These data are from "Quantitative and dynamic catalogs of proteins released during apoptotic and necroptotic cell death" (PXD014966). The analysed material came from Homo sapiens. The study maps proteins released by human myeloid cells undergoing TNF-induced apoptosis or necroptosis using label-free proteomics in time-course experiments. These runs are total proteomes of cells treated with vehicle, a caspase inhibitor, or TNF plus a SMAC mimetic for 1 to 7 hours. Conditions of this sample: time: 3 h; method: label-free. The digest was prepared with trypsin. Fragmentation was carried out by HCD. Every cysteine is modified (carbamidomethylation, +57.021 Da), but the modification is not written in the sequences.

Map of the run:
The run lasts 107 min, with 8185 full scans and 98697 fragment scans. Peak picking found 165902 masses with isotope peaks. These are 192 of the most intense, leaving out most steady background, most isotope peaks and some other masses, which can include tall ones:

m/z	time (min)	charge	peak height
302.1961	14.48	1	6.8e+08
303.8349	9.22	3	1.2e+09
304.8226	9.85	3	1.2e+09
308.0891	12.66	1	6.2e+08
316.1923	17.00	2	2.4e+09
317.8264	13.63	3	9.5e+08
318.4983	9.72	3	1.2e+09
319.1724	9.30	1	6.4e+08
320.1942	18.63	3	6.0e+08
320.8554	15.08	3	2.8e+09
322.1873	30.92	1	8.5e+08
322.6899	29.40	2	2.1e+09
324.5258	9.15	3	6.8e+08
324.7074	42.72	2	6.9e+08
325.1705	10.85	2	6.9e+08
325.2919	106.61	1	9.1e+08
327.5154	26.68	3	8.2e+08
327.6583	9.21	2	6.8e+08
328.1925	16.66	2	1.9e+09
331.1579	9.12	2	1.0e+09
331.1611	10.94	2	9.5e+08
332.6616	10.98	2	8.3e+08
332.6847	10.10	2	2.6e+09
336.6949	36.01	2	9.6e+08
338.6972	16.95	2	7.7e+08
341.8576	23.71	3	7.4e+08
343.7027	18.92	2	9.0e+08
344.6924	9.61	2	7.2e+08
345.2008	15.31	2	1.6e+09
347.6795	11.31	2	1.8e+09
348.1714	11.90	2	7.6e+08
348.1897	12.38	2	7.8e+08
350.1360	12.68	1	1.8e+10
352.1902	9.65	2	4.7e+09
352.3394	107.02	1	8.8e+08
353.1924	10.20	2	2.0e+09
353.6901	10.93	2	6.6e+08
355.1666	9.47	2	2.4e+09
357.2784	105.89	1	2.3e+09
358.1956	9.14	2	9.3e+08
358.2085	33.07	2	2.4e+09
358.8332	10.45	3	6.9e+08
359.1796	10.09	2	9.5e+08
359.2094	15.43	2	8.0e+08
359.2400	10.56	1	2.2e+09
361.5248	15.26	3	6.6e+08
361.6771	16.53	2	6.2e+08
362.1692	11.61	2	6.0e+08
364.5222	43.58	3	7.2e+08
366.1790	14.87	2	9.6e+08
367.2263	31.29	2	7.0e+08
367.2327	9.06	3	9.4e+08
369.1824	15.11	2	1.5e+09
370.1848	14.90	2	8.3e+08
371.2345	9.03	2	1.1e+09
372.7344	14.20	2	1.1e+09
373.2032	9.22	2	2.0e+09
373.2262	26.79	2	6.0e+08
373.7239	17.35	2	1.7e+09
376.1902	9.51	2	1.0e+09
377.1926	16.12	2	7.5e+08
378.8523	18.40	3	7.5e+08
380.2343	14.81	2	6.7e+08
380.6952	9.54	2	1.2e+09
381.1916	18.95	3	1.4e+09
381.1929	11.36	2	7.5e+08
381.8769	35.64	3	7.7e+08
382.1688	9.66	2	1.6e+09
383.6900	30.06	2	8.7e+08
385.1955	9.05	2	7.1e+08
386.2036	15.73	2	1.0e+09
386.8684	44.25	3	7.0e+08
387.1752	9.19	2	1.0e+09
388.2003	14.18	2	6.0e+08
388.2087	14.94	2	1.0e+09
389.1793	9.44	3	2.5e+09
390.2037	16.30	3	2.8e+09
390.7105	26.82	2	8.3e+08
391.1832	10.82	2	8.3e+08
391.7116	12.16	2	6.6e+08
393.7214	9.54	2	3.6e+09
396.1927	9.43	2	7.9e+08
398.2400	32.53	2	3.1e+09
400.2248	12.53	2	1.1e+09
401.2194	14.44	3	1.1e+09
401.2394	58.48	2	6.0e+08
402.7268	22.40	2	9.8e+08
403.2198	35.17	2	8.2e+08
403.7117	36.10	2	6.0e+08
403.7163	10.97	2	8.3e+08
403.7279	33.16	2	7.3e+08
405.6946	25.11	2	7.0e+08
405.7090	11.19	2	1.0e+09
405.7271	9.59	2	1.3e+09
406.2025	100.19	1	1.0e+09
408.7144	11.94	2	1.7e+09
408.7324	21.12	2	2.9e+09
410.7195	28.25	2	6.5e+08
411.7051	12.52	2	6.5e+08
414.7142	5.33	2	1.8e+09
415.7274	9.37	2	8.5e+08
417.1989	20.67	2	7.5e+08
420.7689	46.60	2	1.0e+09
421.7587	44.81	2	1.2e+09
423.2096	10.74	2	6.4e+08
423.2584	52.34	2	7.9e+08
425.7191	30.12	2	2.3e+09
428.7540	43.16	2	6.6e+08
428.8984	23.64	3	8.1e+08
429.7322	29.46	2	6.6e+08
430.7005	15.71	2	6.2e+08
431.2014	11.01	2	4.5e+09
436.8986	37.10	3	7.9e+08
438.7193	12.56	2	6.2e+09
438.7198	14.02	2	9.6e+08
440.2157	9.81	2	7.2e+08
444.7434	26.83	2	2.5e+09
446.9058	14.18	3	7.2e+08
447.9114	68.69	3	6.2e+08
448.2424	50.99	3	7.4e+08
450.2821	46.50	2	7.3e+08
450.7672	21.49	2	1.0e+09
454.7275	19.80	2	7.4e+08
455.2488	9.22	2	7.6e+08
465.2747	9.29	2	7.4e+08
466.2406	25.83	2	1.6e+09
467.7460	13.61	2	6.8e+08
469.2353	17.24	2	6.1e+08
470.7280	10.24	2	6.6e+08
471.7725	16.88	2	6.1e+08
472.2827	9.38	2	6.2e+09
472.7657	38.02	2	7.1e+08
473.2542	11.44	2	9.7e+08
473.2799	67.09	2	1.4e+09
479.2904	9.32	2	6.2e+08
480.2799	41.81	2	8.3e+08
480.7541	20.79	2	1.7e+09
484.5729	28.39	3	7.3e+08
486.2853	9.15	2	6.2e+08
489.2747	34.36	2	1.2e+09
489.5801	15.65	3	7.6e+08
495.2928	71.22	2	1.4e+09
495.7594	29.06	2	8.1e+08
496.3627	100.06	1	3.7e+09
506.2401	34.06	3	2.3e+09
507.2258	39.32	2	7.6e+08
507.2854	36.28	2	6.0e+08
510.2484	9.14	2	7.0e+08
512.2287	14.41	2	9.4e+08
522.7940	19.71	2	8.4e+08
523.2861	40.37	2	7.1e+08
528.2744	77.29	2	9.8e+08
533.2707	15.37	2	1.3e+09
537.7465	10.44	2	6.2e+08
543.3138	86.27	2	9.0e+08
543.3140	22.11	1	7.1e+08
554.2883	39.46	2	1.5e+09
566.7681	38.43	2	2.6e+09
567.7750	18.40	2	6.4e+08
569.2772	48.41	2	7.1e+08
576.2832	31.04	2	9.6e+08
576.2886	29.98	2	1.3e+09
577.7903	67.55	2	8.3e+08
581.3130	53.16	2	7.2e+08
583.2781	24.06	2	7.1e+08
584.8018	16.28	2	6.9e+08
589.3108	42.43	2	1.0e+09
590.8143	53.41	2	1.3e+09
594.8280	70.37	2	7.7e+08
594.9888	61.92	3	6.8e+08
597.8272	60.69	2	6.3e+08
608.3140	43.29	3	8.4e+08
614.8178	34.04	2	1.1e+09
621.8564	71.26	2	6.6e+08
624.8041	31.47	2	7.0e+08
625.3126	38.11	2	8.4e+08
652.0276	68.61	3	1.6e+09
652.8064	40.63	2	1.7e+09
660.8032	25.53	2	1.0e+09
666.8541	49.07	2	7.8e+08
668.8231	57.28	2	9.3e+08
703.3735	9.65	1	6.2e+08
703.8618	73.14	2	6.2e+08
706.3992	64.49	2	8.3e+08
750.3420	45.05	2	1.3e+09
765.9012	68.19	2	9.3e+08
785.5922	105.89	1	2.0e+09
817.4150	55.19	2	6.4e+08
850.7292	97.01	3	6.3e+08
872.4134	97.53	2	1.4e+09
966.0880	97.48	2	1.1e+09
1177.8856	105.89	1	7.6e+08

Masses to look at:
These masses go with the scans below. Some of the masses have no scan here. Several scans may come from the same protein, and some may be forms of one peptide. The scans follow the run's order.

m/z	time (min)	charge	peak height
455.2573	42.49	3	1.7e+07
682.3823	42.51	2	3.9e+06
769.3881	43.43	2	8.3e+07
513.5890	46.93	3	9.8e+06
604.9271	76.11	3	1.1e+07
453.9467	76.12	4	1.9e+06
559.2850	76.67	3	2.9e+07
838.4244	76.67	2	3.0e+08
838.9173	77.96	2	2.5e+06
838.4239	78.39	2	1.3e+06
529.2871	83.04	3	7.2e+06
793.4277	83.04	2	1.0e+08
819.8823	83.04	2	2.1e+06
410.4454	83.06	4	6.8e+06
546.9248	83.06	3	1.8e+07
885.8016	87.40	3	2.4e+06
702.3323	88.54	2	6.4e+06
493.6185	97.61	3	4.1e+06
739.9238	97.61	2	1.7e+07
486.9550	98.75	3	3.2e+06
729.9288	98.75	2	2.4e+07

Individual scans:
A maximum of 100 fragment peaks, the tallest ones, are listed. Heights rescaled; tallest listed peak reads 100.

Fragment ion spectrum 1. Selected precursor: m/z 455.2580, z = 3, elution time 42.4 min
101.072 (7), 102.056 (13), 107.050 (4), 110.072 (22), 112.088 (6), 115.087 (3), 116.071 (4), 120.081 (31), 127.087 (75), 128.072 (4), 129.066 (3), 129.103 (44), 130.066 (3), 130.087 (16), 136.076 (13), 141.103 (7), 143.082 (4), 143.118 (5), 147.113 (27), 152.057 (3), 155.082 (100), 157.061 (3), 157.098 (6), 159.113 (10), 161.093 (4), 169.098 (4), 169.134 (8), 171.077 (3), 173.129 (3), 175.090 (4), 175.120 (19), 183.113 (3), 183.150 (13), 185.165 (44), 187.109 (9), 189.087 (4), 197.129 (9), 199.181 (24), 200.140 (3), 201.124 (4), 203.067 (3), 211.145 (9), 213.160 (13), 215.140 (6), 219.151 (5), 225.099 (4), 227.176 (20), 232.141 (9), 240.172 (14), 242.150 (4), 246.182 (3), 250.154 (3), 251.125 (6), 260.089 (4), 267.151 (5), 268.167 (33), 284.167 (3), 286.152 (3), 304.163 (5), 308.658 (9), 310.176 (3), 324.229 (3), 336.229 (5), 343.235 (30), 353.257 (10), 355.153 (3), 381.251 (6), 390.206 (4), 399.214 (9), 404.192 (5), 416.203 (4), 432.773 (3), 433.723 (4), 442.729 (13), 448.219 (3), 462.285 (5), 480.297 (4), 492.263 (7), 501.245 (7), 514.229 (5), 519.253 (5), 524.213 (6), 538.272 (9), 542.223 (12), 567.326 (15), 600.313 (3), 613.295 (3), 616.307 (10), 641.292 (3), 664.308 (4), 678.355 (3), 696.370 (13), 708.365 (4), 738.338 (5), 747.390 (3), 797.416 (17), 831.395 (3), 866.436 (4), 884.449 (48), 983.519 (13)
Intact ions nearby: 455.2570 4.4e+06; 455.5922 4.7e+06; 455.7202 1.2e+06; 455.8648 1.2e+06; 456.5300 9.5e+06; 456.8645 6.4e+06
Likeliest peptide: GPLLVSTESHPVK (confident, 99%)
What each peak is: 102.056 = imm E, 110.072 = imm H, 127.087 = a2, 129.103 = y1-H2O, 130.087 = y1-NH3, 147.113 = y1, 155.082 = b2, 159.113 = internal-VS-CO, 161.093 = internal-ST-CO, 169.098 = internal-VS-H2O, 169.134 = internal-PV-CO, 171.077 = internal-ST-H2O, 183.150 = internal-PL-CO, 185.165 = internal-LV-CO, 187.109 = internal-VS, 189.087 = internal-ST, 197.129 = internal-PV, 199.181 = internal-LL-CO, 211.145 = internal-PL, 213.160 = internal-LV, 225.099 = internal-SH, 227.176 = internal-LL, 240.172 = a3, 246.182 = y2, 250.154 = b3-H2O, 268.167 = b3, 284.167 = y5(2+), 324.229 = internal-PLL, 343.235 = y3, 353.257 = a4, 381.251 = b4, 390.206 = y7-H2O(2+), 399.214 = y7(2+), 433.723 = y8-H2O(2+), 442.729 = y8(2+), 462.285 = y4-H2O, 480.297 = y4, 492.263 = y9(2+), 567.326 = y5, 678.355 = y6-H2O, 696.370 = y6, 797.416 = y7, 866.436 = y8-H2O, 884.449 = y8, 983.519 = y9

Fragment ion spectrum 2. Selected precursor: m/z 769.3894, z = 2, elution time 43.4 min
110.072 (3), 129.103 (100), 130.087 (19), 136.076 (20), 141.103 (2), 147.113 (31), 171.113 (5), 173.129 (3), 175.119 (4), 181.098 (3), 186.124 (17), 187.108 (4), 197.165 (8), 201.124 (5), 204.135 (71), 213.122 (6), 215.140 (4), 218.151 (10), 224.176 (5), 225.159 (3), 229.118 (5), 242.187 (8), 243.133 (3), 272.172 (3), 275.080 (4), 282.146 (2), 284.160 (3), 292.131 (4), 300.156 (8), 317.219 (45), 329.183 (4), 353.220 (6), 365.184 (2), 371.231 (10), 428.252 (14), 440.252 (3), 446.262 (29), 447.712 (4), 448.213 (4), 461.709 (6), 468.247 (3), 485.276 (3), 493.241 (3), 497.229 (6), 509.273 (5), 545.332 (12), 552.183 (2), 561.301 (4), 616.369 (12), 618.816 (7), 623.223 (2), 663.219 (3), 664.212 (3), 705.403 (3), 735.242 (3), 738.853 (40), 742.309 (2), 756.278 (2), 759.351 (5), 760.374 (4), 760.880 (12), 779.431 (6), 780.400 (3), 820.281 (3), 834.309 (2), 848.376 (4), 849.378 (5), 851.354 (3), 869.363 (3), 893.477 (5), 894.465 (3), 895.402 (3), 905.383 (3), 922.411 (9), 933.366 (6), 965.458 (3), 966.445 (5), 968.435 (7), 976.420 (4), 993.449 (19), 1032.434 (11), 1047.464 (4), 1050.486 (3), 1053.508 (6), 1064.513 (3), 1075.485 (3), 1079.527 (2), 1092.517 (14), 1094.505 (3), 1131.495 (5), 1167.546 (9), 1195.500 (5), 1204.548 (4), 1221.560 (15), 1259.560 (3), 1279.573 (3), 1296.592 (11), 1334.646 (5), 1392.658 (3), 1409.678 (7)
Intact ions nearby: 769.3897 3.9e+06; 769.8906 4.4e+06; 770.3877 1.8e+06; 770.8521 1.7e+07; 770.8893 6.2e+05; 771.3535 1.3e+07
Likeliest peptide: KLENCNYAVELGK (leaning, 65%) or KIENCNYAVELGK (doubtful, 35%)
I/L variants: identical fragment masses.
What each peak is for the first candidate: 129.103 = y1-H2O, 130.087 = y1-NH3, 136.076 = imm Y, 147.113 = y1, 171.113 = internal-AV, 186.124 = y2-H2O, 187.108 = y2-NH3, 201.124 = internal-VE-CO, 204.135 = y2, 215.140 = internal-LE-CO, 224.176 = b2-H2O, 225.159 = b2-NH3, 229.118 = internal-VE, 242.187 = b2, 243.133 = internal-LE, 275.080 = internal-NC, 282.146 = internal-AVE-H2O, 300.156 = internal-AVE, 317.219 = y3, 353.220 = b3-H2O, 371.231 = b3, 428.252 = y4-H2O, 446.262 = y4, 461.709 = b7(2+), 468.247 = b4-NH3, 485.276 = b4, 497.229 = b8(2+), 545.332 = y5, 616.369 = y6, 759.351 = b6, 760.880 = precursor-NH3(2+), 779.431 = y7, 893.477 = y8, 905.383 = b7-NH3, 922.411 = b7, 965.458 = a8, 976.420 = b8-NH3, 993.449 = b8, 1053.508 = y9, 1075.485 = b9-NH3, 1092.517 = b9, 1167.546 = y10, 1221.560 = b10, 1279.573 = y11-NH3, 1296.592 = y11, 1334.646 = b11, 1392.658 = y12-NH3, 1409.678 = y12

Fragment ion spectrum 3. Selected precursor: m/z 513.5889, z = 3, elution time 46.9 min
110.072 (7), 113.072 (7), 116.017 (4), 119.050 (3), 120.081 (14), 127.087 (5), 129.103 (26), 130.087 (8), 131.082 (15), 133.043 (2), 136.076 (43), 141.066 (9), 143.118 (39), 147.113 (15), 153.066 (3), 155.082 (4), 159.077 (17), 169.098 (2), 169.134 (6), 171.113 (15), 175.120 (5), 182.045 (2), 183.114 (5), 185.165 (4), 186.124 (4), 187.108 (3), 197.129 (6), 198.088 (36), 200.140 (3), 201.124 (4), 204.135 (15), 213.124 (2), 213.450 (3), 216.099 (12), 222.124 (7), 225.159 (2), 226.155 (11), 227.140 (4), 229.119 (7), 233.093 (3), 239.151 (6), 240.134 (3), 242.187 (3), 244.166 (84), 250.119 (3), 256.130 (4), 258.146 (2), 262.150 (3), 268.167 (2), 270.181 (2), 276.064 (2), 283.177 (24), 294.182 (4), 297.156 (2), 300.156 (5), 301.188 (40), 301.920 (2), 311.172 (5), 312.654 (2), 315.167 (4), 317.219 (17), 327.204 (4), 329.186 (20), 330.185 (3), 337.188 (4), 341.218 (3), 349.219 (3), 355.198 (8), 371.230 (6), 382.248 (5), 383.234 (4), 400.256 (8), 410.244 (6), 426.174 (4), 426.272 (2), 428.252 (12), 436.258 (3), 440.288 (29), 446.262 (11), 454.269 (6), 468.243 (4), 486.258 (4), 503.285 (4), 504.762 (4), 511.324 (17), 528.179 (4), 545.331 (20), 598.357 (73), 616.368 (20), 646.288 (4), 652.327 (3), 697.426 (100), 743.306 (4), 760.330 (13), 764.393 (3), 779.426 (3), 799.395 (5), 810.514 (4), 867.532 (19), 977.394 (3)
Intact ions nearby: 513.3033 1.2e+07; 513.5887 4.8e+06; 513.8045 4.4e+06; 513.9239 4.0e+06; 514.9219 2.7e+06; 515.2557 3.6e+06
Likeliest peptide: KLEN[Deamidated]CNYAVELGK (leaning, 80%) or KIEN[Deamidated]CNYAVELGK (doubtful, 15%)
I/L variants: identical fragment masses.
What each peak is for the first candidate: 129.103 = y1-H2O, 130.087 = y1-NH3, 133.043 = imm C(cam), 136.076 = imm Y, 147.113 = y1, 186.124 = y2-H2O, 187.108 = y2-NH3, 204.135 = y2, 225.159 = b2-NH3, 242.187 = b2, 300.156 = internal-AVE, 317.219 = y3, 371.230 = b3, 428.252 = y4-H2O, 446.262 = y4, 468.243 = b4-H2O, 486.258 = b4, 545.331 = y5, 598.357 = y6-H2O, 616.368 = y6, 646.288 = b5, 743.306 = b6-NH3, 760.330 = b6, 779.426 = y7

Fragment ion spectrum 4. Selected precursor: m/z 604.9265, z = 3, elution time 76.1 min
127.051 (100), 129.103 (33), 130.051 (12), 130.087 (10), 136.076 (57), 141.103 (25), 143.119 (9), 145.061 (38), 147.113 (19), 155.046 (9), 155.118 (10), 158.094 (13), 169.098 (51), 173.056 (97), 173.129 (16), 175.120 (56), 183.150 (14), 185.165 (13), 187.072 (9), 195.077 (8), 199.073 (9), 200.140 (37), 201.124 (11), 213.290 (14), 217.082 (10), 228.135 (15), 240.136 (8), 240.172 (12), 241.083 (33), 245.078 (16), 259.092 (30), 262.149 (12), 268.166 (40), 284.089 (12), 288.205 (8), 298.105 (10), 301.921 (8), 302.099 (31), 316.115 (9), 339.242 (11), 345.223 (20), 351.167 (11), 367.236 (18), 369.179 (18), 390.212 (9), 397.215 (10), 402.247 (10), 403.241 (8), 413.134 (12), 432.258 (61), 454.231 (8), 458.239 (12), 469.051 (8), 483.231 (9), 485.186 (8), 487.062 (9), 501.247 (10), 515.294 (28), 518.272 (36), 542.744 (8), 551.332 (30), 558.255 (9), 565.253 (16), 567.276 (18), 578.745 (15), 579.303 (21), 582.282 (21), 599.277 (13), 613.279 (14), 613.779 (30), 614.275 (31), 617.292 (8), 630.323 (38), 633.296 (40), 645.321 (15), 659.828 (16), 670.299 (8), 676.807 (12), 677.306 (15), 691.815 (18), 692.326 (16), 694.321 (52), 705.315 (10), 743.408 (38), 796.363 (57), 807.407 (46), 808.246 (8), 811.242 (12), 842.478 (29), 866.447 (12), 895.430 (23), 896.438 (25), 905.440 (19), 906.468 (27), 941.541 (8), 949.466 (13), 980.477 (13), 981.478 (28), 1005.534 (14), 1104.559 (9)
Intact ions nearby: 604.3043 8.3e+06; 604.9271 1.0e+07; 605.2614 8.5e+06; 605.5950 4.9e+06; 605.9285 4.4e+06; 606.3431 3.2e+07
Likeliest peptide: unknown

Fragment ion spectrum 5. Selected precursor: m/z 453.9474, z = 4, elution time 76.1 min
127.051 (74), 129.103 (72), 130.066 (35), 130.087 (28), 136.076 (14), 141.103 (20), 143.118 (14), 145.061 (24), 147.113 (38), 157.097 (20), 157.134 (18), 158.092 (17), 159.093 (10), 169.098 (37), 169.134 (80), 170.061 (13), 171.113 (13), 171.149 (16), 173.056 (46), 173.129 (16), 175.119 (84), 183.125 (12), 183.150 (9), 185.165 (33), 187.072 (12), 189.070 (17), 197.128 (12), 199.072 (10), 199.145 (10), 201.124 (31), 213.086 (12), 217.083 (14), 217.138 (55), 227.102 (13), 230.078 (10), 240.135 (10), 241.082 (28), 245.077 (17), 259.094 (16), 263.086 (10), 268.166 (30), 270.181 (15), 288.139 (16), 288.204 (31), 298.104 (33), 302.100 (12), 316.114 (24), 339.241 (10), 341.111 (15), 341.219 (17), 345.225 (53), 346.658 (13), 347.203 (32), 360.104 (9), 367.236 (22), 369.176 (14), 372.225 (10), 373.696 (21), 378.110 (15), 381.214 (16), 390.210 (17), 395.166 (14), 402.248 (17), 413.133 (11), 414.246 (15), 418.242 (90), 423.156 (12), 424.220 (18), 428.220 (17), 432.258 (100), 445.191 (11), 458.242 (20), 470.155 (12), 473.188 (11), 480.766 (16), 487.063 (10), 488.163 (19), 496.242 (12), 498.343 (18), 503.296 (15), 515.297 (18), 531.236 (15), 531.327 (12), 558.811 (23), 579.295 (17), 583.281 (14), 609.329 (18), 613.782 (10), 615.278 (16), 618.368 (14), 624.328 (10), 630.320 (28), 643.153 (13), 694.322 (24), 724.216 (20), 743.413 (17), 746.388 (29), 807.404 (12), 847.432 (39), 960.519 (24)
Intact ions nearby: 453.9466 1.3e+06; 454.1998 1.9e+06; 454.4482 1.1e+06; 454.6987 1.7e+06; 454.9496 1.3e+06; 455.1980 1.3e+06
Likeliest peptide: no peptide assigned

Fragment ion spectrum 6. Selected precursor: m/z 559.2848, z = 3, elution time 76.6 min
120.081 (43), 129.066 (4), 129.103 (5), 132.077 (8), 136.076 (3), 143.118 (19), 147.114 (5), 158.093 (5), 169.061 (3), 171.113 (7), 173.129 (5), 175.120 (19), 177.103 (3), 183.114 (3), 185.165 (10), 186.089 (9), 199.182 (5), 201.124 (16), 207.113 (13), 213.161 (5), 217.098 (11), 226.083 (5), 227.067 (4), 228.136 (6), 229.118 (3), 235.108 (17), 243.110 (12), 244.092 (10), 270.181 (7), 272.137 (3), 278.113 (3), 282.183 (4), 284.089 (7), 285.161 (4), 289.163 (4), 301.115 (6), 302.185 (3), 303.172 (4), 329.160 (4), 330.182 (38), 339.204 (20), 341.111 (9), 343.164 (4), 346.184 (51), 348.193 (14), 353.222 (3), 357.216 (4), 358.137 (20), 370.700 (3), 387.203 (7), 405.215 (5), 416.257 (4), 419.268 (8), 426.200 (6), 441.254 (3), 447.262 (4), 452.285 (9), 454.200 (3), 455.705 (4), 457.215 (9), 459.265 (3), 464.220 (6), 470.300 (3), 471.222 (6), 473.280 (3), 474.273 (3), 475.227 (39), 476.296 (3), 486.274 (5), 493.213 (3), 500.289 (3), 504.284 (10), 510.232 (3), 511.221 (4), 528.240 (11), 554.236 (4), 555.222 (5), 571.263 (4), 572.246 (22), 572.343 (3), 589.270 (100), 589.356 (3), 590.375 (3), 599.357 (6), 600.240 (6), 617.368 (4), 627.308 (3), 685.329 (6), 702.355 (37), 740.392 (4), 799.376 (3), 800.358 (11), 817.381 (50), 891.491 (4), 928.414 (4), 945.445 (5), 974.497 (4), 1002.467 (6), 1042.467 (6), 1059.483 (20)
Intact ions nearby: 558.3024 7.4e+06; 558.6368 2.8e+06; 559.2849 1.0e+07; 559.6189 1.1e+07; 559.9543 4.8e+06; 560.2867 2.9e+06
Likeliest peptide: FSLVGIGGQDLNEGNR (confident, 99%)
What each peak is: 120.081 = imm F, 143.118 = internal-GI-CO, 158.093 = y1-NH3, 171.113 = internal-GI, 173.129 = internal-SL-CO, 175.120 = y1, 183.114 = internal-SL-H2O, 185.165 = internal-LV-CO, 186.089 = internal-GQ, 201.124 = internal-SL, 207.113 = a2, 213.161 = internal-LV, 217.098 = b2-H2O, 228.136 = internal-LN, 229.118 = internal-DL, 235.108 = b2, 243.110 = internal-GGQ, 244.092 = internal-QD, 270.181 = internal-LVG, 272.137 = y2-NH3, 289.163 = y2, 301.115 = internal-GQD, 329.160 = y3-NH3, 330.182 = b3-H2O, 343.164 = y6-NH3(2+), 346.184 = y3, 348.193 = b3, 357.216 = internal-SLVG, 358.137 = internal-GGQD, 419.268 = a4, 447.262 = b4, 457.215 = y4-H2O, 464.220 = y8-H2O(2+), 471.222 = internal-QDLN, 475.227 = y4, 486.274 = b5-H2O, 504.284 = b5, 571.263 = y5-H2O, 572.246 = y5-NH3, 589.270 = y5, 599.357 = b6-H2O, 617.368 = b6, 685.329 = y6-NH3, 702.355 = y6, 799.376 = y7-H2O, 800.358 = y7-NH3, 817.381 = y7, 928.414 = y8-NH3, 945.445 = y8, 974.497 = b10, 1002.467 = y9, 1042.467 = y10-NH3, 1059.483 = y10

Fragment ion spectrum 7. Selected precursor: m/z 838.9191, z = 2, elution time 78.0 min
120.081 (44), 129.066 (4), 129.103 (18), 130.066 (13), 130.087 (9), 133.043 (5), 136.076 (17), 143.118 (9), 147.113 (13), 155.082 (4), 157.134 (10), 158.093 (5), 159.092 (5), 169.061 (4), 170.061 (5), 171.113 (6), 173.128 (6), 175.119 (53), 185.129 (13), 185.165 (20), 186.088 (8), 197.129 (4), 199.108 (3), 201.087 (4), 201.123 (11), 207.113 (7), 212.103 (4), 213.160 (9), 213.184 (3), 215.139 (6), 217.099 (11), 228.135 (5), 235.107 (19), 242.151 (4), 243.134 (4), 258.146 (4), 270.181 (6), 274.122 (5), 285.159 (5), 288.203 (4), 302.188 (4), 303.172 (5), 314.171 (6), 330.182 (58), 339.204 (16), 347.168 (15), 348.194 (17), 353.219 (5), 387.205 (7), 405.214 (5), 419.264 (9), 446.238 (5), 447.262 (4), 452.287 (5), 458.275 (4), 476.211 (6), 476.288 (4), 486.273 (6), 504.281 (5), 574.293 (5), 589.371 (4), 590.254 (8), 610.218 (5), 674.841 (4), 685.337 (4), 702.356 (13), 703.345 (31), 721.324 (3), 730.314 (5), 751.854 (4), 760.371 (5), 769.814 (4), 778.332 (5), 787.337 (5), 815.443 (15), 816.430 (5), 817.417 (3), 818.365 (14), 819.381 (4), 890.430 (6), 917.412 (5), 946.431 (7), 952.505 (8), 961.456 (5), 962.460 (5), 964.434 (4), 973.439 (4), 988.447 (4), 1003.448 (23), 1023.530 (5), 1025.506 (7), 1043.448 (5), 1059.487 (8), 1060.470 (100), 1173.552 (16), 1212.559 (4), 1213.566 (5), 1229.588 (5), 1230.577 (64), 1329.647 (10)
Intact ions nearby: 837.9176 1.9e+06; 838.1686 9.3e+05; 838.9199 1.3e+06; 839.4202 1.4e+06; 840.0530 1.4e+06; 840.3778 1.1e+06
Compared with scan 6, this peptide measures about 0.99 Da heavier. The peaks in common include that scan's b2, b3, b4, b5 and y1. Moved by the same mass: that scan's y3 to 347.168, y4 to 476.211, y5 to 590.254, y6 to 703.345, y7 to 818.365.
Likeliest peptide: FSLVGIGGQDLNEGN[Deamidated]R (confident, 99%)
What each peak is: 120.081 = imm F, 143.118 = internal-GI-CO, 158.093 = y1-NH3, 171.113 = internal-GI, 173.128 = internal-SL-CO, 175.119 = y1, 185.165 = internal-LV-CO, 186.088 = internal-GQ, 201.123 = internal-SL, 207.113 = a2, 213.160 = internal-LV, 217.099 = b2-H2O, 228.135 = internal-LN, 235.107 = b2, 270.181 = internal-LVG, 285.159 = internal-GIGG, 330.182 = b3-H2O, 347.168 = y3, 348.194 = b3, 419.264 = a4, 447.262 = b4, 476.211 = y4, 476.288 = a5, 486.273 = b5-H2O, 504.281 = b5, 590.254 = y5, 685.337 = y6-H2O, 703.345 = y6, 818.365 = y7, 946.431 = y8, 1003.448 = y9, 1043.448 = y10-NH3, 1060.470 = y10, 1173.552 = y11, 1212.559 = y12-H2O, 1213.566 = y12-H2O isotope, 1230.577 = y12, 1329.647 = y13

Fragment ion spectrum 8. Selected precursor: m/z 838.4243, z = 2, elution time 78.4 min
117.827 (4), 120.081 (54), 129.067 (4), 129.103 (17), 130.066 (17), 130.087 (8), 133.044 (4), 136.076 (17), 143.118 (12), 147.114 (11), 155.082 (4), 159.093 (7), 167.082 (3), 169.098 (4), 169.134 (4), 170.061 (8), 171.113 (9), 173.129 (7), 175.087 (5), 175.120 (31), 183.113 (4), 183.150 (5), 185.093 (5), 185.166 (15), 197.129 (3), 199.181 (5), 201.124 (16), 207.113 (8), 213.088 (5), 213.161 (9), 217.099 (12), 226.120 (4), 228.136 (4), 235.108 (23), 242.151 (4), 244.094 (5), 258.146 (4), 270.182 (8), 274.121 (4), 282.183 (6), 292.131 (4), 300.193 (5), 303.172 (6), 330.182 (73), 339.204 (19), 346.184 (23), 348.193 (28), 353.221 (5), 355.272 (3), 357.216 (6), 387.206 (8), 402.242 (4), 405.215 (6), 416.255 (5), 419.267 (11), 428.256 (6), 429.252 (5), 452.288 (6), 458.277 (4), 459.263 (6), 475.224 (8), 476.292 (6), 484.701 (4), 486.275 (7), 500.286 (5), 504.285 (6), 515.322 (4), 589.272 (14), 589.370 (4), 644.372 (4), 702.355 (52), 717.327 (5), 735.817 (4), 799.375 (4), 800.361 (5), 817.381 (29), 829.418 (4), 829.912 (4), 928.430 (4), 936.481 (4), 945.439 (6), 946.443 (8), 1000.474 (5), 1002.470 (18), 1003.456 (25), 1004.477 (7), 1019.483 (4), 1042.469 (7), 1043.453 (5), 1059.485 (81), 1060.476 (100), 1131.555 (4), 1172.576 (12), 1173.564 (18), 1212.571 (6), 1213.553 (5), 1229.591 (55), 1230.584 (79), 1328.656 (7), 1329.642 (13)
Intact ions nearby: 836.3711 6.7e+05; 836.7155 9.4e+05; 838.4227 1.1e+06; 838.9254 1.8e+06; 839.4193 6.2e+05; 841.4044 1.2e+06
The same neutral mass as scan 6, at another charge, but 2 min later. The peaks in common include scan 6's y3, y4, y5, y6, y7, y8, y9 and y10.
Likeliest peptide: FSLVGIGGQDLNEGNR (confident, 99%)
What each peak is: 120.081 = imm F, 143.118 = internal-GI-CO, 171.113 = internal-GI, 173.129 = internal-SL-CO, 175.120 = y1, 183.113 = internal-SL-H2O, 185.166 = internal-LV-CO, 201.124 = internal-SL, 207.113 = a2, 213.161 = internal-LV, 217.099 = b2-H2O, 228.136 = internal-LN, 235.108 = b2, 244.094 = internal-QD, 270.182 = internal-LVG, 282.183 = internal-SLV-H2O, 300.193 = internal-SLV, 330.182 = b3-H2O, 346.184 = y3, 348.193 = b3, 357.216 = internal-SLVG, 429.252 = b4-H2O, 475.224 = y4, 486.275 = b5-H2O, 504.285 = b5, 589.272 = y5, 702.355 = y6, 799.375 = y7-H2O, 800.361 = y7-NH3, 817.381 = y7, 829.418 = precursor-H2O(2+), 829.912 = precursor-NH3(2+), 945.439 = y8, 1002.470 = y9, 1042.469 = y10-NH3, 1059.485 = y10, 1172.576 = y11, 1212.571 = y12-NH3, 1229.591 = y12, 1230.584 = y12 isotope, 1328.656 = y13

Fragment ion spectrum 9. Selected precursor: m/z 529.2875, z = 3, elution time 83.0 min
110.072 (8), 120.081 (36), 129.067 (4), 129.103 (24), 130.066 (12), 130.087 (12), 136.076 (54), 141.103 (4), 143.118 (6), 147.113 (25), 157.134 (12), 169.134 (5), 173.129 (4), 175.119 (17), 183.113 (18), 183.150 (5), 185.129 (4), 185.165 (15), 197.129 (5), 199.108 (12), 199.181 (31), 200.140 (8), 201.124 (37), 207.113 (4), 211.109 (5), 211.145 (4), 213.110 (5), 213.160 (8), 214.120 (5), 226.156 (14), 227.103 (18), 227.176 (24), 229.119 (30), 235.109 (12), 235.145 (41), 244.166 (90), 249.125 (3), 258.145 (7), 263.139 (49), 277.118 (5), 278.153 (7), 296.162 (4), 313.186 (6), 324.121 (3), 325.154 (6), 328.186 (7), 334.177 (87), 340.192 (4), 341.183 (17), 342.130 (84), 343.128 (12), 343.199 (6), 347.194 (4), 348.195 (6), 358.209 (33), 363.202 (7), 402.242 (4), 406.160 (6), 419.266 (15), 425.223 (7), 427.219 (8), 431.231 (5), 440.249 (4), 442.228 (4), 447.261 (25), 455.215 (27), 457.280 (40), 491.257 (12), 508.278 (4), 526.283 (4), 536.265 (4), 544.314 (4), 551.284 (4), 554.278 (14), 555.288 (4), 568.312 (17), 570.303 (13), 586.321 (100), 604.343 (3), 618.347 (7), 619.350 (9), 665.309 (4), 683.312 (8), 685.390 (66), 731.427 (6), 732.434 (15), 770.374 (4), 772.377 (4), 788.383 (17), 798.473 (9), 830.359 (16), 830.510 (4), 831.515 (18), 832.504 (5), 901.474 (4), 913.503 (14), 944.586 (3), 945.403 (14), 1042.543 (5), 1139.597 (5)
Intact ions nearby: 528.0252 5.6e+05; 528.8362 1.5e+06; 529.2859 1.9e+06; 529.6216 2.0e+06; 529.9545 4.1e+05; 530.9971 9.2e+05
Likeliest peptide: VYALPEDLVEVNPK (confident, 99%)
What each peak is: 129.103 = y1-H2O, 130.087 = y1-NH3, 136.076 = imm Y, 147.113 = y1, 157.134 = internal-AL-CO, 183.150 = internal-LP-CO, 185.129 = internal-AL, 185.165 = internal-LV-CO, 199.108 = internal-PE-CO, 201.124 = internal-DL-CO, 207.113 = internal-YA-CO, 211.145 = internal-LP, 213.160 = internal-LV, 214.120 = internal-VN, 226.156 = y2-H2O, 227.103 = internal-PE, 229.119 = internal-DL, 235.109 = internal-YA, 235.145 = a2, 244.166 = y2, 263.139 = b2, 324.121 = internal-PED-H2O, 328.186 = internal-DLV, 334.177 = b3, 341.183 = y3-NH3, 342.130 = internal-PED, 343.199 = y6(2+), 348.195 = internal-YAL, 358.209 = y3, 419.266 = a4, 440.249 = y4-NH3, 442.228 = internal-VEVN, 447.261 = b4, 455.215 = internal-LPED, 457.280 = y4, 544.314 = b5, 568.312 = y5-H2O, 570.303 = y10(2+), 586.321 = y5, 685.390 = y6, 770.374 = b7-H2O, 788.383 = b7, 798.473 = y7, 901.474 = b8, 913.503 = y8, 1042.543 = y9, 1139.597 = y10

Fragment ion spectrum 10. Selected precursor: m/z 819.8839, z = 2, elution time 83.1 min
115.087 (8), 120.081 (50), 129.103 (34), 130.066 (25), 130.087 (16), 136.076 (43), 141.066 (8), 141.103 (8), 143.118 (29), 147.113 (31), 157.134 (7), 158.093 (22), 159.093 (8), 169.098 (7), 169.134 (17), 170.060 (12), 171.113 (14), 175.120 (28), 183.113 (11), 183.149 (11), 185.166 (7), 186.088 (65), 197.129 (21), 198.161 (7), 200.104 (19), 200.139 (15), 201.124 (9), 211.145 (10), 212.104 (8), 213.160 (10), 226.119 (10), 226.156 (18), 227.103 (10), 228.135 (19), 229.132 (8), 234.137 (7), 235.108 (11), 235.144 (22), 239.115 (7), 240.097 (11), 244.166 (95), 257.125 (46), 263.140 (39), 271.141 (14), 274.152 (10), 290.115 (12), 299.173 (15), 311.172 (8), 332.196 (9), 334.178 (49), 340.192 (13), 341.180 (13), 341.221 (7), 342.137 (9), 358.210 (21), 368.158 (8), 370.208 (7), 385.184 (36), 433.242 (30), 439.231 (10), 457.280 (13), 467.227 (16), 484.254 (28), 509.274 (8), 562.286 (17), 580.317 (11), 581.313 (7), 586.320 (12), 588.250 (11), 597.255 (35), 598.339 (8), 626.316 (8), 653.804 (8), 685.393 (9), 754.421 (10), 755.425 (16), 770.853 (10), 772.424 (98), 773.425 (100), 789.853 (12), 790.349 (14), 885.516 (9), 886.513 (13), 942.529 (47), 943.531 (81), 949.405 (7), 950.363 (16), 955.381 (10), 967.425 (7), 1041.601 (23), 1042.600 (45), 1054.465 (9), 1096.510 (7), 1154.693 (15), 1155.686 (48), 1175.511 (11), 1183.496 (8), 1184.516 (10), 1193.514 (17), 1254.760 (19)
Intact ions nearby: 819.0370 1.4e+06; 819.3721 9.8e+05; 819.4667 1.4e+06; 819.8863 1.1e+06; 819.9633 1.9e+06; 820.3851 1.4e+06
Compared with scan 9, the neutral mass is about 52.91 Da heavier. Shared peaks include scan 9's b2, b3, y1, y2, y3, y4, y5 and y6.
Likeliest peptide: VYALPEDLVEVNPK with an iron(III) ion in place of three protons (+52.911 Da) (unlocalised) (fairly confident, 90%)
What each peak is: 129.103 = y1-H2O, 130.087 = y1-NH3, 136.076 = imm Y, 147.113 = y1, 226.156 = y2-H2O, 235.144 = a2, 244.166 = y2, 263.140 = b2, 334.178 = b3, 341.180 = y3-NH3, 358.210 = y3, 457.280 = y4, 586.320 = y5, 588.250 = y10-NH3(2+), 685.393 = y6

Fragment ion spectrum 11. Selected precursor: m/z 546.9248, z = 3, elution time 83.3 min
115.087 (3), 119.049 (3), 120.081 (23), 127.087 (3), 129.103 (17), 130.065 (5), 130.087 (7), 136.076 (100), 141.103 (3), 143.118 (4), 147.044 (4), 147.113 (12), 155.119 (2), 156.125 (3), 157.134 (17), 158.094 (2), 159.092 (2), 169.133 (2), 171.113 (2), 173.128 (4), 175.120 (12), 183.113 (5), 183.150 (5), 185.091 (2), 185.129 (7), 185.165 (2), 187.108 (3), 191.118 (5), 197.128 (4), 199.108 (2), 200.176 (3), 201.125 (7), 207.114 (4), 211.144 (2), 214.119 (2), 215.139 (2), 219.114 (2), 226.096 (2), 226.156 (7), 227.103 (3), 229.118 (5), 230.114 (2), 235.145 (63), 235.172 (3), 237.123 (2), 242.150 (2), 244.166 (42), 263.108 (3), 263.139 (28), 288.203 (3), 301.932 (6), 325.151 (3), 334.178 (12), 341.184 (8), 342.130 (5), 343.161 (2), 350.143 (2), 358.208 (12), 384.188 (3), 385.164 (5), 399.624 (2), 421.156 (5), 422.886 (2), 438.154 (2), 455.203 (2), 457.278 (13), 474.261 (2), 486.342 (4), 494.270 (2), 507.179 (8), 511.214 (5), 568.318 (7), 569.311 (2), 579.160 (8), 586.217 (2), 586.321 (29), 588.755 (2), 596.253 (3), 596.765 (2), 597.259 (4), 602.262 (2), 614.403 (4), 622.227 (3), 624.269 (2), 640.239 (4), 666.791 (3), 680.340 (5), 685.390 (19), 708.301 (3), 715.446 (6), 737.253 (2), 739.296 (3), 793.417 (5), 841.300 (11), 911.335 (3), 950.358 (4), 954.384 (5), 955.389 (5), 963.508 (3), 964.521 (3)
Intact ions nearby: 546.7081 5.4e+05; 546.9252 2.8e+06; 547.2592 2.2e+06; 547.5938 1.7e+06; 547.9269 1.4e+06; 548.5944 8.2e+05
Same neutral mass as scan 10, in a different charge state and at about the same time. Shared peaks include scan 10's b2, b3, y1, y2, y3, y4, y5 and y6.
Likeliest peptide: VYALPEDLVEVNPK, carrying an iron(III) ion in place of three protons (+52.911 Da) at an undetermined site (fairly confident, 90%)
What each peak is: 129.103 = y1-H2O, 130.087 = y1-NH3, 136.076 = imm Y, 147.113 = y1, 157.134 = internal-AL-CO, 183.150 = internal-LP-CO, 185.129 = internal-AL, 201.125 = internal-DL-CO, 211.144 = internal-LP, 214.119 = internal-VN, 226.156 = y2-H2O, 229.118 = internal-DL, 235.145 = a2, 244.166 = y2, 263.139 = b2, 325.151 = internal-EVN-H2O, 334.178 = b3, 341.184 = y3-NH3, 343.161 = internal-EVN, 358.208 = y3, 457.278 = y4, 586.321 = y5, 685.390 = y6, 841.300 = b7, 954.384 = b8, 955.389 = b8 isotope

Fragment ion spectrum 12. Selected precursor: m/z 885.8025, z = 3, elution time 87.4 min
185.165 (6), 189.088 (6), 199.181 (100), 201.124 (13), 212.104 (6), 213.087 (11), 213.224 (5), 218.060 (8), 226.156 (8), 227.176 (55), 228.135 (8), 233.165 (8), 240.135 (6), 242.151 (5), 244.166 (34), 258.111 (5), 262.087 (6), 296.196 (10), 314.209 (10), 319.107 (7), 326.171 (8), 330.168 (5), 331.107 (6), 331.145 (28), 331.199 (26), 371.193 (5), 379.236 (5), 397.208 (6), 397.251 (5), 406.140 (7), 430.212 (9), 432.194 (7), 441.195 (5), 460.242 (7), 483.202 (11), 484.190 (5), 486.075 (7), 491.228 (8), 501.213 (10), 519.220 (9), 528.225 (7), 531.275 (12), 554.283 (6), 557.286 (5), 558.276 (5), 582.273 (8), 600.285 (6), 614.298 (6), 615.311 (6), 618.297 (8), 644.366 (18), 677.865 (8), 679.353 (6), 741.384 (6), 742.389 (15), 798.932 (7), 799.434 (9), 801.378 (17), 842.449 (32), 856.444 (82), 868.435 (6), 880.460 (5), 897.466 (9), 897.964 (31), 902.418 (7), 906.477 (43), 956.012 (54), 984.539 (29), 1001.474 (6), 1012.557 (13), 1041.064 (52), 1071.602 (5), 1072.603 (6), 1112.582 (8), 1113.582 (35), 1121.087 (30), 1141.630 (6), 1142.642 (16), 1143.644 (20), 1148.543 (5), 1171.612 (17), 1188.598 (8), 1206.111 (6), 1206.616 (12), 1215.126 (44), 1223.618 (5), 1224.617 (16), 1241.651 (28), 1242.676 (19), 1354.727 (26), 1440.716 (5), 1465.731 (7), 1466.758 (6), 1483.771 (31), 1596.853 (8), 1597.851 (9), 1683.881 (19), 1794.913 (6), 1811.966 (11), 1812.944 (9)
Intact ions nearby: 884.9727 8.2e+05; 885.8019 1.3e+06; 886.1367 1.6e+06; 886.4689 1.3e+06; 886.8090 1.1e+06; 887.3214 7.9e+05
Likeliest peptide: unidentified

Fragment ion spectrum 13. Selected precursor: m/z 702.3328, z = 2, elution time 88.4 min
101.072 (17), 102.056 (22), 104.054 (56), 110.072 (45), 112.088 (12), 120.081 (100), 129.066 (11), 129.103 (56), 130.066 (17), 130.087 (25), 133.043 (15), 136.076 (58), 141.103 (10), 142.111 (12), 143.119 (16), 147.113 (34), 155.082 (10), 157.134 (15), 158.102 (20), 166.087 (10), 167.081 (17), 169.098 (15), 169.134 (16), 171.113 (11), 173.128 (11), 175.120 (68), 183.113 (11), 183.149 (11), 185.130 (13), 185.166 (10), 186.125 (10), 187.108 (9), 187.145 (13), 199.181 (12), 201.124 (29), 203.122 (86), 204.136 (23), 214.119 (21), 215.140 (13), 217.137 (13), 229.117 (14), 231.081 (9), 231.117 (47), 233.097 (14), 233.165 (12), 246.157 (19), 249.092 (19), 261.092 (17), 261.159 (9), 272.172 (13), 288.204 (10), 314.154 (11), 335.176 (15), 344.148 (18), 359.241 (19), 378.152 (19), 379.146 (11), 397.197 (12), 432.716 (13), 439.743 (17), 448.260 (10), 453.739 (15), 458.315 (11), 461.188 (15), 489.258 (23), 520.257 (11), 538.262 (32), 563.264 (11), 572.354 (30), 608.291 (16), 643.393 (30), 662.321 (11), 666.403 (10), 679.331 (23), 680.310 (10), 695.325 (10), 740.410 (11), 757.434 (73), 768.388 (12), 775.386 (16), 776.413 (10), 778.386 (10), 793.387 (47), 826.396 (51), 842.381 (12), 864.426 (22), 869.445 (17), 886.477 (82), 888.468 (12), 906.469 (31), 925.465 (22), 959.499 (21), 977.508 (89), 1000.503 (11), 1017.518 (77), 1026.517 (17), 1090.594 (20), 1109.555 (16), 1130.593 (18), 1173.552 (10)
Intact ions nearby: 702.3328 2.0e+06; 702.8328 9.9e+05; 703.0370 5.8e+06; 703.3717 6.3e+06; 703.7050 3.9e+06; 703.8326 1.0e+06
Likeliest peptide: MVM[Oxidation]TVFACLMGK (confident, 99%)
What each peak is: 104.054 = imm M, 120.081 = imm F, 129.103 = y1-H2O, 130.087 = y1-NH3, 133.043 = imm C(cam), 147.113 = y1, 186.125 = y2-H2O, 187.108 = y2-NH3, 203.122 = a2, 204.136 = y2, 231.117 = b2, 314.154 = b3-CH4SO, 335.176 = y3, 378.152 = b3, 379.146 = internal-FAC, 448.260 = y4, 461.188 = b4-H2O, 608.291 = y5, 679.331 = y6, 826.396 = y7, 925.465 = y8, 1026.517 = y9, 1109.555 = y10-CH4SO, 1173.552 = y10

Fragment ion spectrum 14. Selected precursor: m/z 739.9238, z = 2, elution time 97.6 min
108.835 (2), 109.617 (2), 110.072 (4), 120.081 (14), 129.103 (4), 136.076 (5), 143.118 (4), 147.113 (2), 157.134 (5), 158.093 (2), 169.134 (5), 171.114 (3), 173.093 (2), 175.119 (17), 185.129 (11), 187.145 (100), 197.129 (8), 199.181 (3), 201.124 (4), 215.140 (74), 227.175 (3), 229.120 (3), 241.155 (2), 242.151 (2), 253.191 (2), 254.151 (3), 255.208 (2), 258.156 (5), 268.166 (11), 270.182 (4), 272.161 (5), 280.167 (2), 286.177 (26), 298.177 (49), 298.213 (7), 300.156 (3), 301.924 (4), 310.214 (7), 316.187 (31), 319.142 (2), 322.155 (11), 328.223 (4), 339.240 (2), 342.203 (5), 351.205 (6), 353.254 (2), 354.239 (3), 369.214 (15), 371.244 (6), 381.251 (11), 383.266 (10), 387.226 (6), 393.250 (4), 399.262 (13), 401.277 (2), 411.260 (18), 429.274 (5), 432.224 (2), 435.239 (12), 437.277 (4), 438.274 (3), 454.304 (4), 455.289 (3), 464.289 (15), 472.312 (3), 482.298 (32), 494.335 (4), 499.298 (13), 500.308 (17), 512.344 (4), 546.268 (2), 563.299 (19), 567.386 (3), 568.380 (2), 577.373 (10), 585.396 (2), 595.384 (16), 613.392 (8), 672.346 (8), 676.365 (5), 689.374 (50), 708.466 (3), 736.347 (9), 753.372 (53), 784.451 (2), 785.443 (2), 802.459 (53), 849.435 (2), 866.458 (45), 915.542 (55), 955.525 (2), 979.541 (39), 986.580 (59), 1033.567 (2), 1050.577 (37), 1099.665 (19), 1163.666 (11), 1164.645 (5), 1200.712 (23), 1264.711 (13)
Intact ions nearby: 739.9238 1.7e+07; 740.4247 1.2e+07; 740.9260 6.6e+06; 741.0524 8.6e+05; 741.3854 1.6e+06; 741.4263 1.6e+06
Likeliest peptide: TLTLALIW[Trp->Kynurenin]QLM[Oxidation]R (fairly confident, 90%)
What each peak is: 157.134 = internal-LA-CO, 158.093 = y1-NH3, 175.119 = y1, 185.129 = internal-LA, 187.145 = a2, 197.129 = b2-H2O, 199.181 = internal-LI-CO, 215.140 = b2, 227.175 = internal-LI, 242.151 = internal-QL, 258.156 = y2-CH4SO, 268.166 = internal-TLA-H2O, 286.177 = internal-TLA, 298.177 = b3-H2O, 298.213 = internal-LAL, 310.214 = internal-LTL-H2O, 316.187 = b3, 319.142 = internal-W[Trp->Kynurenin]Q, 322.155 = y2, 328.223 = internal-LTL, 371.244 = y3-CH4SO, 399.262 = internal-LTLA, 401.277 = a4, 411.260 = b4-H2O, 429.274 = b4, 432.224 = internal-IW[Trp->Kynurenin]Q, 435.239 = y3, 472.312 = a5, 482.298 = b5-H2O, 499.298 = y4-CH4SO, 500.308 = b5, 546.268 = y4-NH3, 563.299 = y4, 585.396 = a6, 595.384 = b6-H2O, 613.392 = b6, 689.374 = y5-CH4SO, 708.466 = b7-H2O, 736.347 = y5-NH3, 753.372 = y5, 802.459 = y6-CH4SO, 849.435 = y6-NH3, 866.458 = y6, 915.542 = y7-CH4SO, 979.541 = y7, 986.580 = y8-CH4SO, 1050.577 = y8, 1099.665 = y9-CH4SO, 1163.666 = y9, 1200.712 = y10-CH4SO, 1264.711 = y10

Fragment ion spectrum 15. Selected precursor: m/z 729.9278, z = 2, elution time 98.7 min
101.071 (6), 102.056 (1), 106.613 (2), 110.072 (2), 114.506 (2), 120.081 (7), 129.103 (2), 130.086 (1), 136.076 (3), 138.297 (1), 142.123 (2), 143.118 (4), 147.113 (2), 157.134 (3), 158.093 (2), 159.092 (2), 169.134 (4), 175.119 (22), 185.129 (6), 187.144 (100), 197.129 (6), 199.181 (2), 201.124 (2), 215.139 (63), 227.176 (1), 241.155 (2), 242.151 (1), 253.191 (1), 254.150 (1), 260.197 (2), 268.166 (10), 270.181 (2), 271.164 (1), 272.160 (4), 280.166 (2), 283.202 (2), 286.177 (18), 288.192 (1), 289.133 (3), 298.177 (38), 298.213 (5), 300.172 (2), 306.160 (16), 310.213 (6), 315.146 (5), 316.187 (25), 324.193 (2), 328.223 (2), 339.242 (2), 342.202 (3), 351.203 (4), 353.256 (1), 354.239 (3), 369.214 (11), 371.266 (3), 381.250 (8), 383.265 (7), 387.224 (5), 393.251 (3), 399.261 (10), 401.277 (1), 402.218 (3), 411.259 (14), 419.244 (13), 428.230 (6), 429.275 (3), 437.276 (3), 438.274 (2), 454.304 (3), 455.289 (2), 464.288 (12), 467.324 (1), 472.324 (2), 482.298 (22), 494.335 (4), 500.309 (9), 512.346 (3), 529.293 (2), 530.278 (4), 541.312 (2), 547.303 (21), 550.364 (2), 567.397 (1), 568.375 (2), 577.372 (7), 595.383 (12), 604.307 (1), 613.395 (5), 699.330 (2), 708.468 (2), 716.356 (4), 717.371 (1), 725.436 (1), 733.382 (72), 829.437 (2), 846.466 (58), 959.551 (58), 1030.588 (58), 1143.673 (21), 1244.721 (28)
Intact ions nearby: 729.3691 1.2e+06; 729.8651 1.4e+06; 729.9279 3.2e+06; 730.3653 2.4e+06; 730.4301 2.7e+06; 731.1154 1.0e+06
Relative to scan 14, this peptide measures about 19.99 Da lighter. The peaks in common include scan 14's b2, b3, b4, b5, b6 and y1. Moved by the same mass: scan 14's y5 to 733.382, y6 to 846.466, y7 to 959.551, y8 to 1030.588, y9 to 1143.673.
Likeliest peptide: TLTLALIWQLMR (confident, 99%)
What each peak is: 101.071 = imm Q, 157.134 = internal-LA-CO, 158.093 = y1-NH3, 159.092 = imm W, 175.119 = y1, 185.129 = internal-LA, 187.144 = a2, 197.129 = b2-H2O, 199.181 = internal-LI-CO, 215.139 = b2, 227.176 = internal-LI, 242.151 = internal-QL, 268.166 = internal-TLA-H2O, 286.177 = internal-TLA, 288.192 = a3, 289.133 = y2-NH3, 298.177 = b3-H2O, 298.213 = internal-LAL, 300.172 = internal-IW, 306.160 = y2, 310.213 = internal-LTL-H2O, 315.146 = internal-WQ, 316.187 = b3, 328.223 = internal-LTL, 399.261 = internal-LTLA, 401.277 = a4, 402.218 = y3-NH3, 411.259 = b4-H2O, 419.244 = y3, 428.230 = internal-IWQ, 429.275 = b4, 482.298 = b5-H2O, 500.309 = b5, 529.293 = y4-H2O, 530.278 = y4-NH3, 541.312 = internal-LIWQ, 547.303 = y4, 595.383 = b6-H2O, 613.395 = b6, 708.468 = b7-H2O, 716.356 = y5-NH3, 733.382 = y5, 829.437 = y6-NH3, 846.466 = y6, 959.551 = y7, 1030.588 = y8, 1143.673 = y9, 1244.721 = y10

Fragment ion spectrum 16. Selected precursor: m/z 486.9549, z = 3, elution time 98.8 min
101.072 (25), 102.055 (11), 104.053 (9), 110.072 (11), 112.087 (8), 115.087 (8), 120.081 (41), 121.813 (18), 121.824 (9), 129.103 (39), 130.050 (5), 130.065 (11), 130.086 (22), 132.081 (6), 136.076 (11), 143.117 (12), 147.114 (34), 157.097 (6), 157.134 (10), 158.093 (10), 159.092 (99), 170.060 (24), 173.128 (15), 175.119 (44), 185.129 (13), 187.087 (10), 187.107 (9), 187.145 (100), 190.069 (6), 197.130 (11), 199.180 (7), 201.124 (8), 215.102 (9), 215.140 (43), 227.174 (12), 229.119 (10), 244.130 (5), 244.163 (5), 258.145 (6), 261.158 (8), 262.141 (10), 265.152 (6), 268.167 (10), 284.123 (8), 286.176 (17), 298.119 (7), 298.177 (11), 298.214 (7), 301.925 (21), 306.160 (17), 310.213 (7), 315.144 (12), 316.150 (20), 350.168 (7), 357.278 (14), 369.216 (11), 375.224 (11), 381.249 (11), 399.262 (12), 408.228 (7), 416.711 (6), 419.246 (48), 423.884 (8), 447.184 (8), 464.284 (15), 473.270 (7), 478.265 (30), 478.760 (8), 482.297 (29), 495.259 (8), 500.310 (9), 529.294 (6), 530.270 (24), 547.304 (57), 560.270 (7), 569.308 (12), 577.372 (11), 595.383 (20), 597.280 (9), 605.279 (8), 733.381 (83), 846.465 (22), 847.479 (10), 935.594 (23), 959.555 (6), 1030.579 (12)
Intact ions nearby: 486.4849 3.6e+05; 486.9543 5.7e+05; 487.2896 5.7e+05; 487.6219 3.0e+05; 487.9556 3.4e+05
Same neutral mass as scan 15, in a different charge state and at about the same time. Shared peaks include that scan's y1, y2, y3, y4, y5, y6, y7 and y8.
Likeliest peptide: TLTLALIWQLMR (confident, 99%)
What each peak is: 101.072 = imm Q, 104.053 = imm M, 112.087 = imm R-NH3, 157.134 = internal-LA-CO, 158.093 = y1-NH3, 159.092 = imm W, 175.119 = y1, 185.129 = internal-LA, 187.145 = a2, 197.130 = b2-H2O, 199.180 = internal-LI-CO, 215.140 = b2, 227.174 = internal-LI, 268.167 = internal-TLA-H2O, 286.176 = internal-TLA, 298.177 = b3-H2O, 298.214 = internal-LAL, 306.160 = y2, 315.144 = internal-WQ, 399.262 = internal-LTLA, 419.246 = y3, 482.297 = b5-H2O, 500.310 = b5, 529.294 = y4-H2O, 530.270 = y4-NH3, 547.304 = y4, 595.383 = b6-H2O, 733.381 = y5, 846.465 = y6, 959.555 = y7, 1030.579 = y8

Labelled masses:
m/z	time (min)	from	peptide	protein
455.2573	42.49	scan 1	GPLLVSTESHPVK	RRP7A
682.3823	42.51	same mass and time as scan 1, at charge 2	GPLLVSTESHPVK	RRP7A
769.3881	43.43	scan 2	KLENCNYAVELGK (I or L uncertain)	LCP1 (or a close relative)
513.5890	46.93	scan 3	KLEN[Deamidated]CNYAVELGK (I or L uncertain)	LCP1 (or a close relative)
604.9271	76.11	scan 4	unknown	-
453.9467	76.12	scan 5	unknown	-
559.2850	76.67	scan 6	FSLVGIGGQDLNEGNR	LCP1
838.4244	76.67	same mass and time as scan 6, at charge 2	FSLVGIGGQDLNEGNR	LCP1
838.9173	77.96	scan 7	FSLVGIGGQDLNEGN[Deamidated]R	LCP1
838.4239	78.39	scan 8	FSLVGIGGQDLNEGNR	LCP1
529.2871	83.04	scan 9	VYALPEDLVEVNPK	LCP1
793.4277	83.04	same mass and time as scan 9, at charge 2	VYALPEDLVEVNPK	LCP1
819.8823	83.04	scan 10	VYALPEDLVEVNPK plus an iron(III) ion in place of three protons (+52.911 Da), site not determined	LCP1
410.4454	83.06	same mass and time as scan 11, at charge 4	VYALPEDLVEVNPK and an iron(III) ion in place of three protons (+52.911 Da), position not fixed by the fragments	LCP1
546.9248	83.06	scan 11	VYALPEDLVEVNPK plus an iron(III) ion in place of three protons (+52.911 Da), site not determined	LCP1
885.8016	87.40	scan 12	unknown	-
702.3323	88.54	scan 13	MVM[Oxidation]TVFACLMGK	LCP1 (or a close relative)
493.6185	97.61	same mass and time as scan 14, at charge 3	TLTLALIW[Trp->Kynurenin]QLM[Oxidation]R	LCP1
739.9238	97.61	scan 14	TLTLALIW[Trp->Kynurenin]QLM[Oxidation]R	LCP1
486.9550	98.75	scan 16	TLTLALIWQLMR	LCP1
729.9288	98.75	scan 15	TLTLALIWQLMR	LCP1

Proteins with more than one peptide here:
- Scans 2, 3, 6, 7, 8, 9, 10, 11, 13, 14, 15 and 16: 5 peptides of Plastin-2 (LCP1, P13796). These scans cover residues 456-468, 473-500 and 597-622 of its 627 residues. 2 of the peptides could also come from a close relative.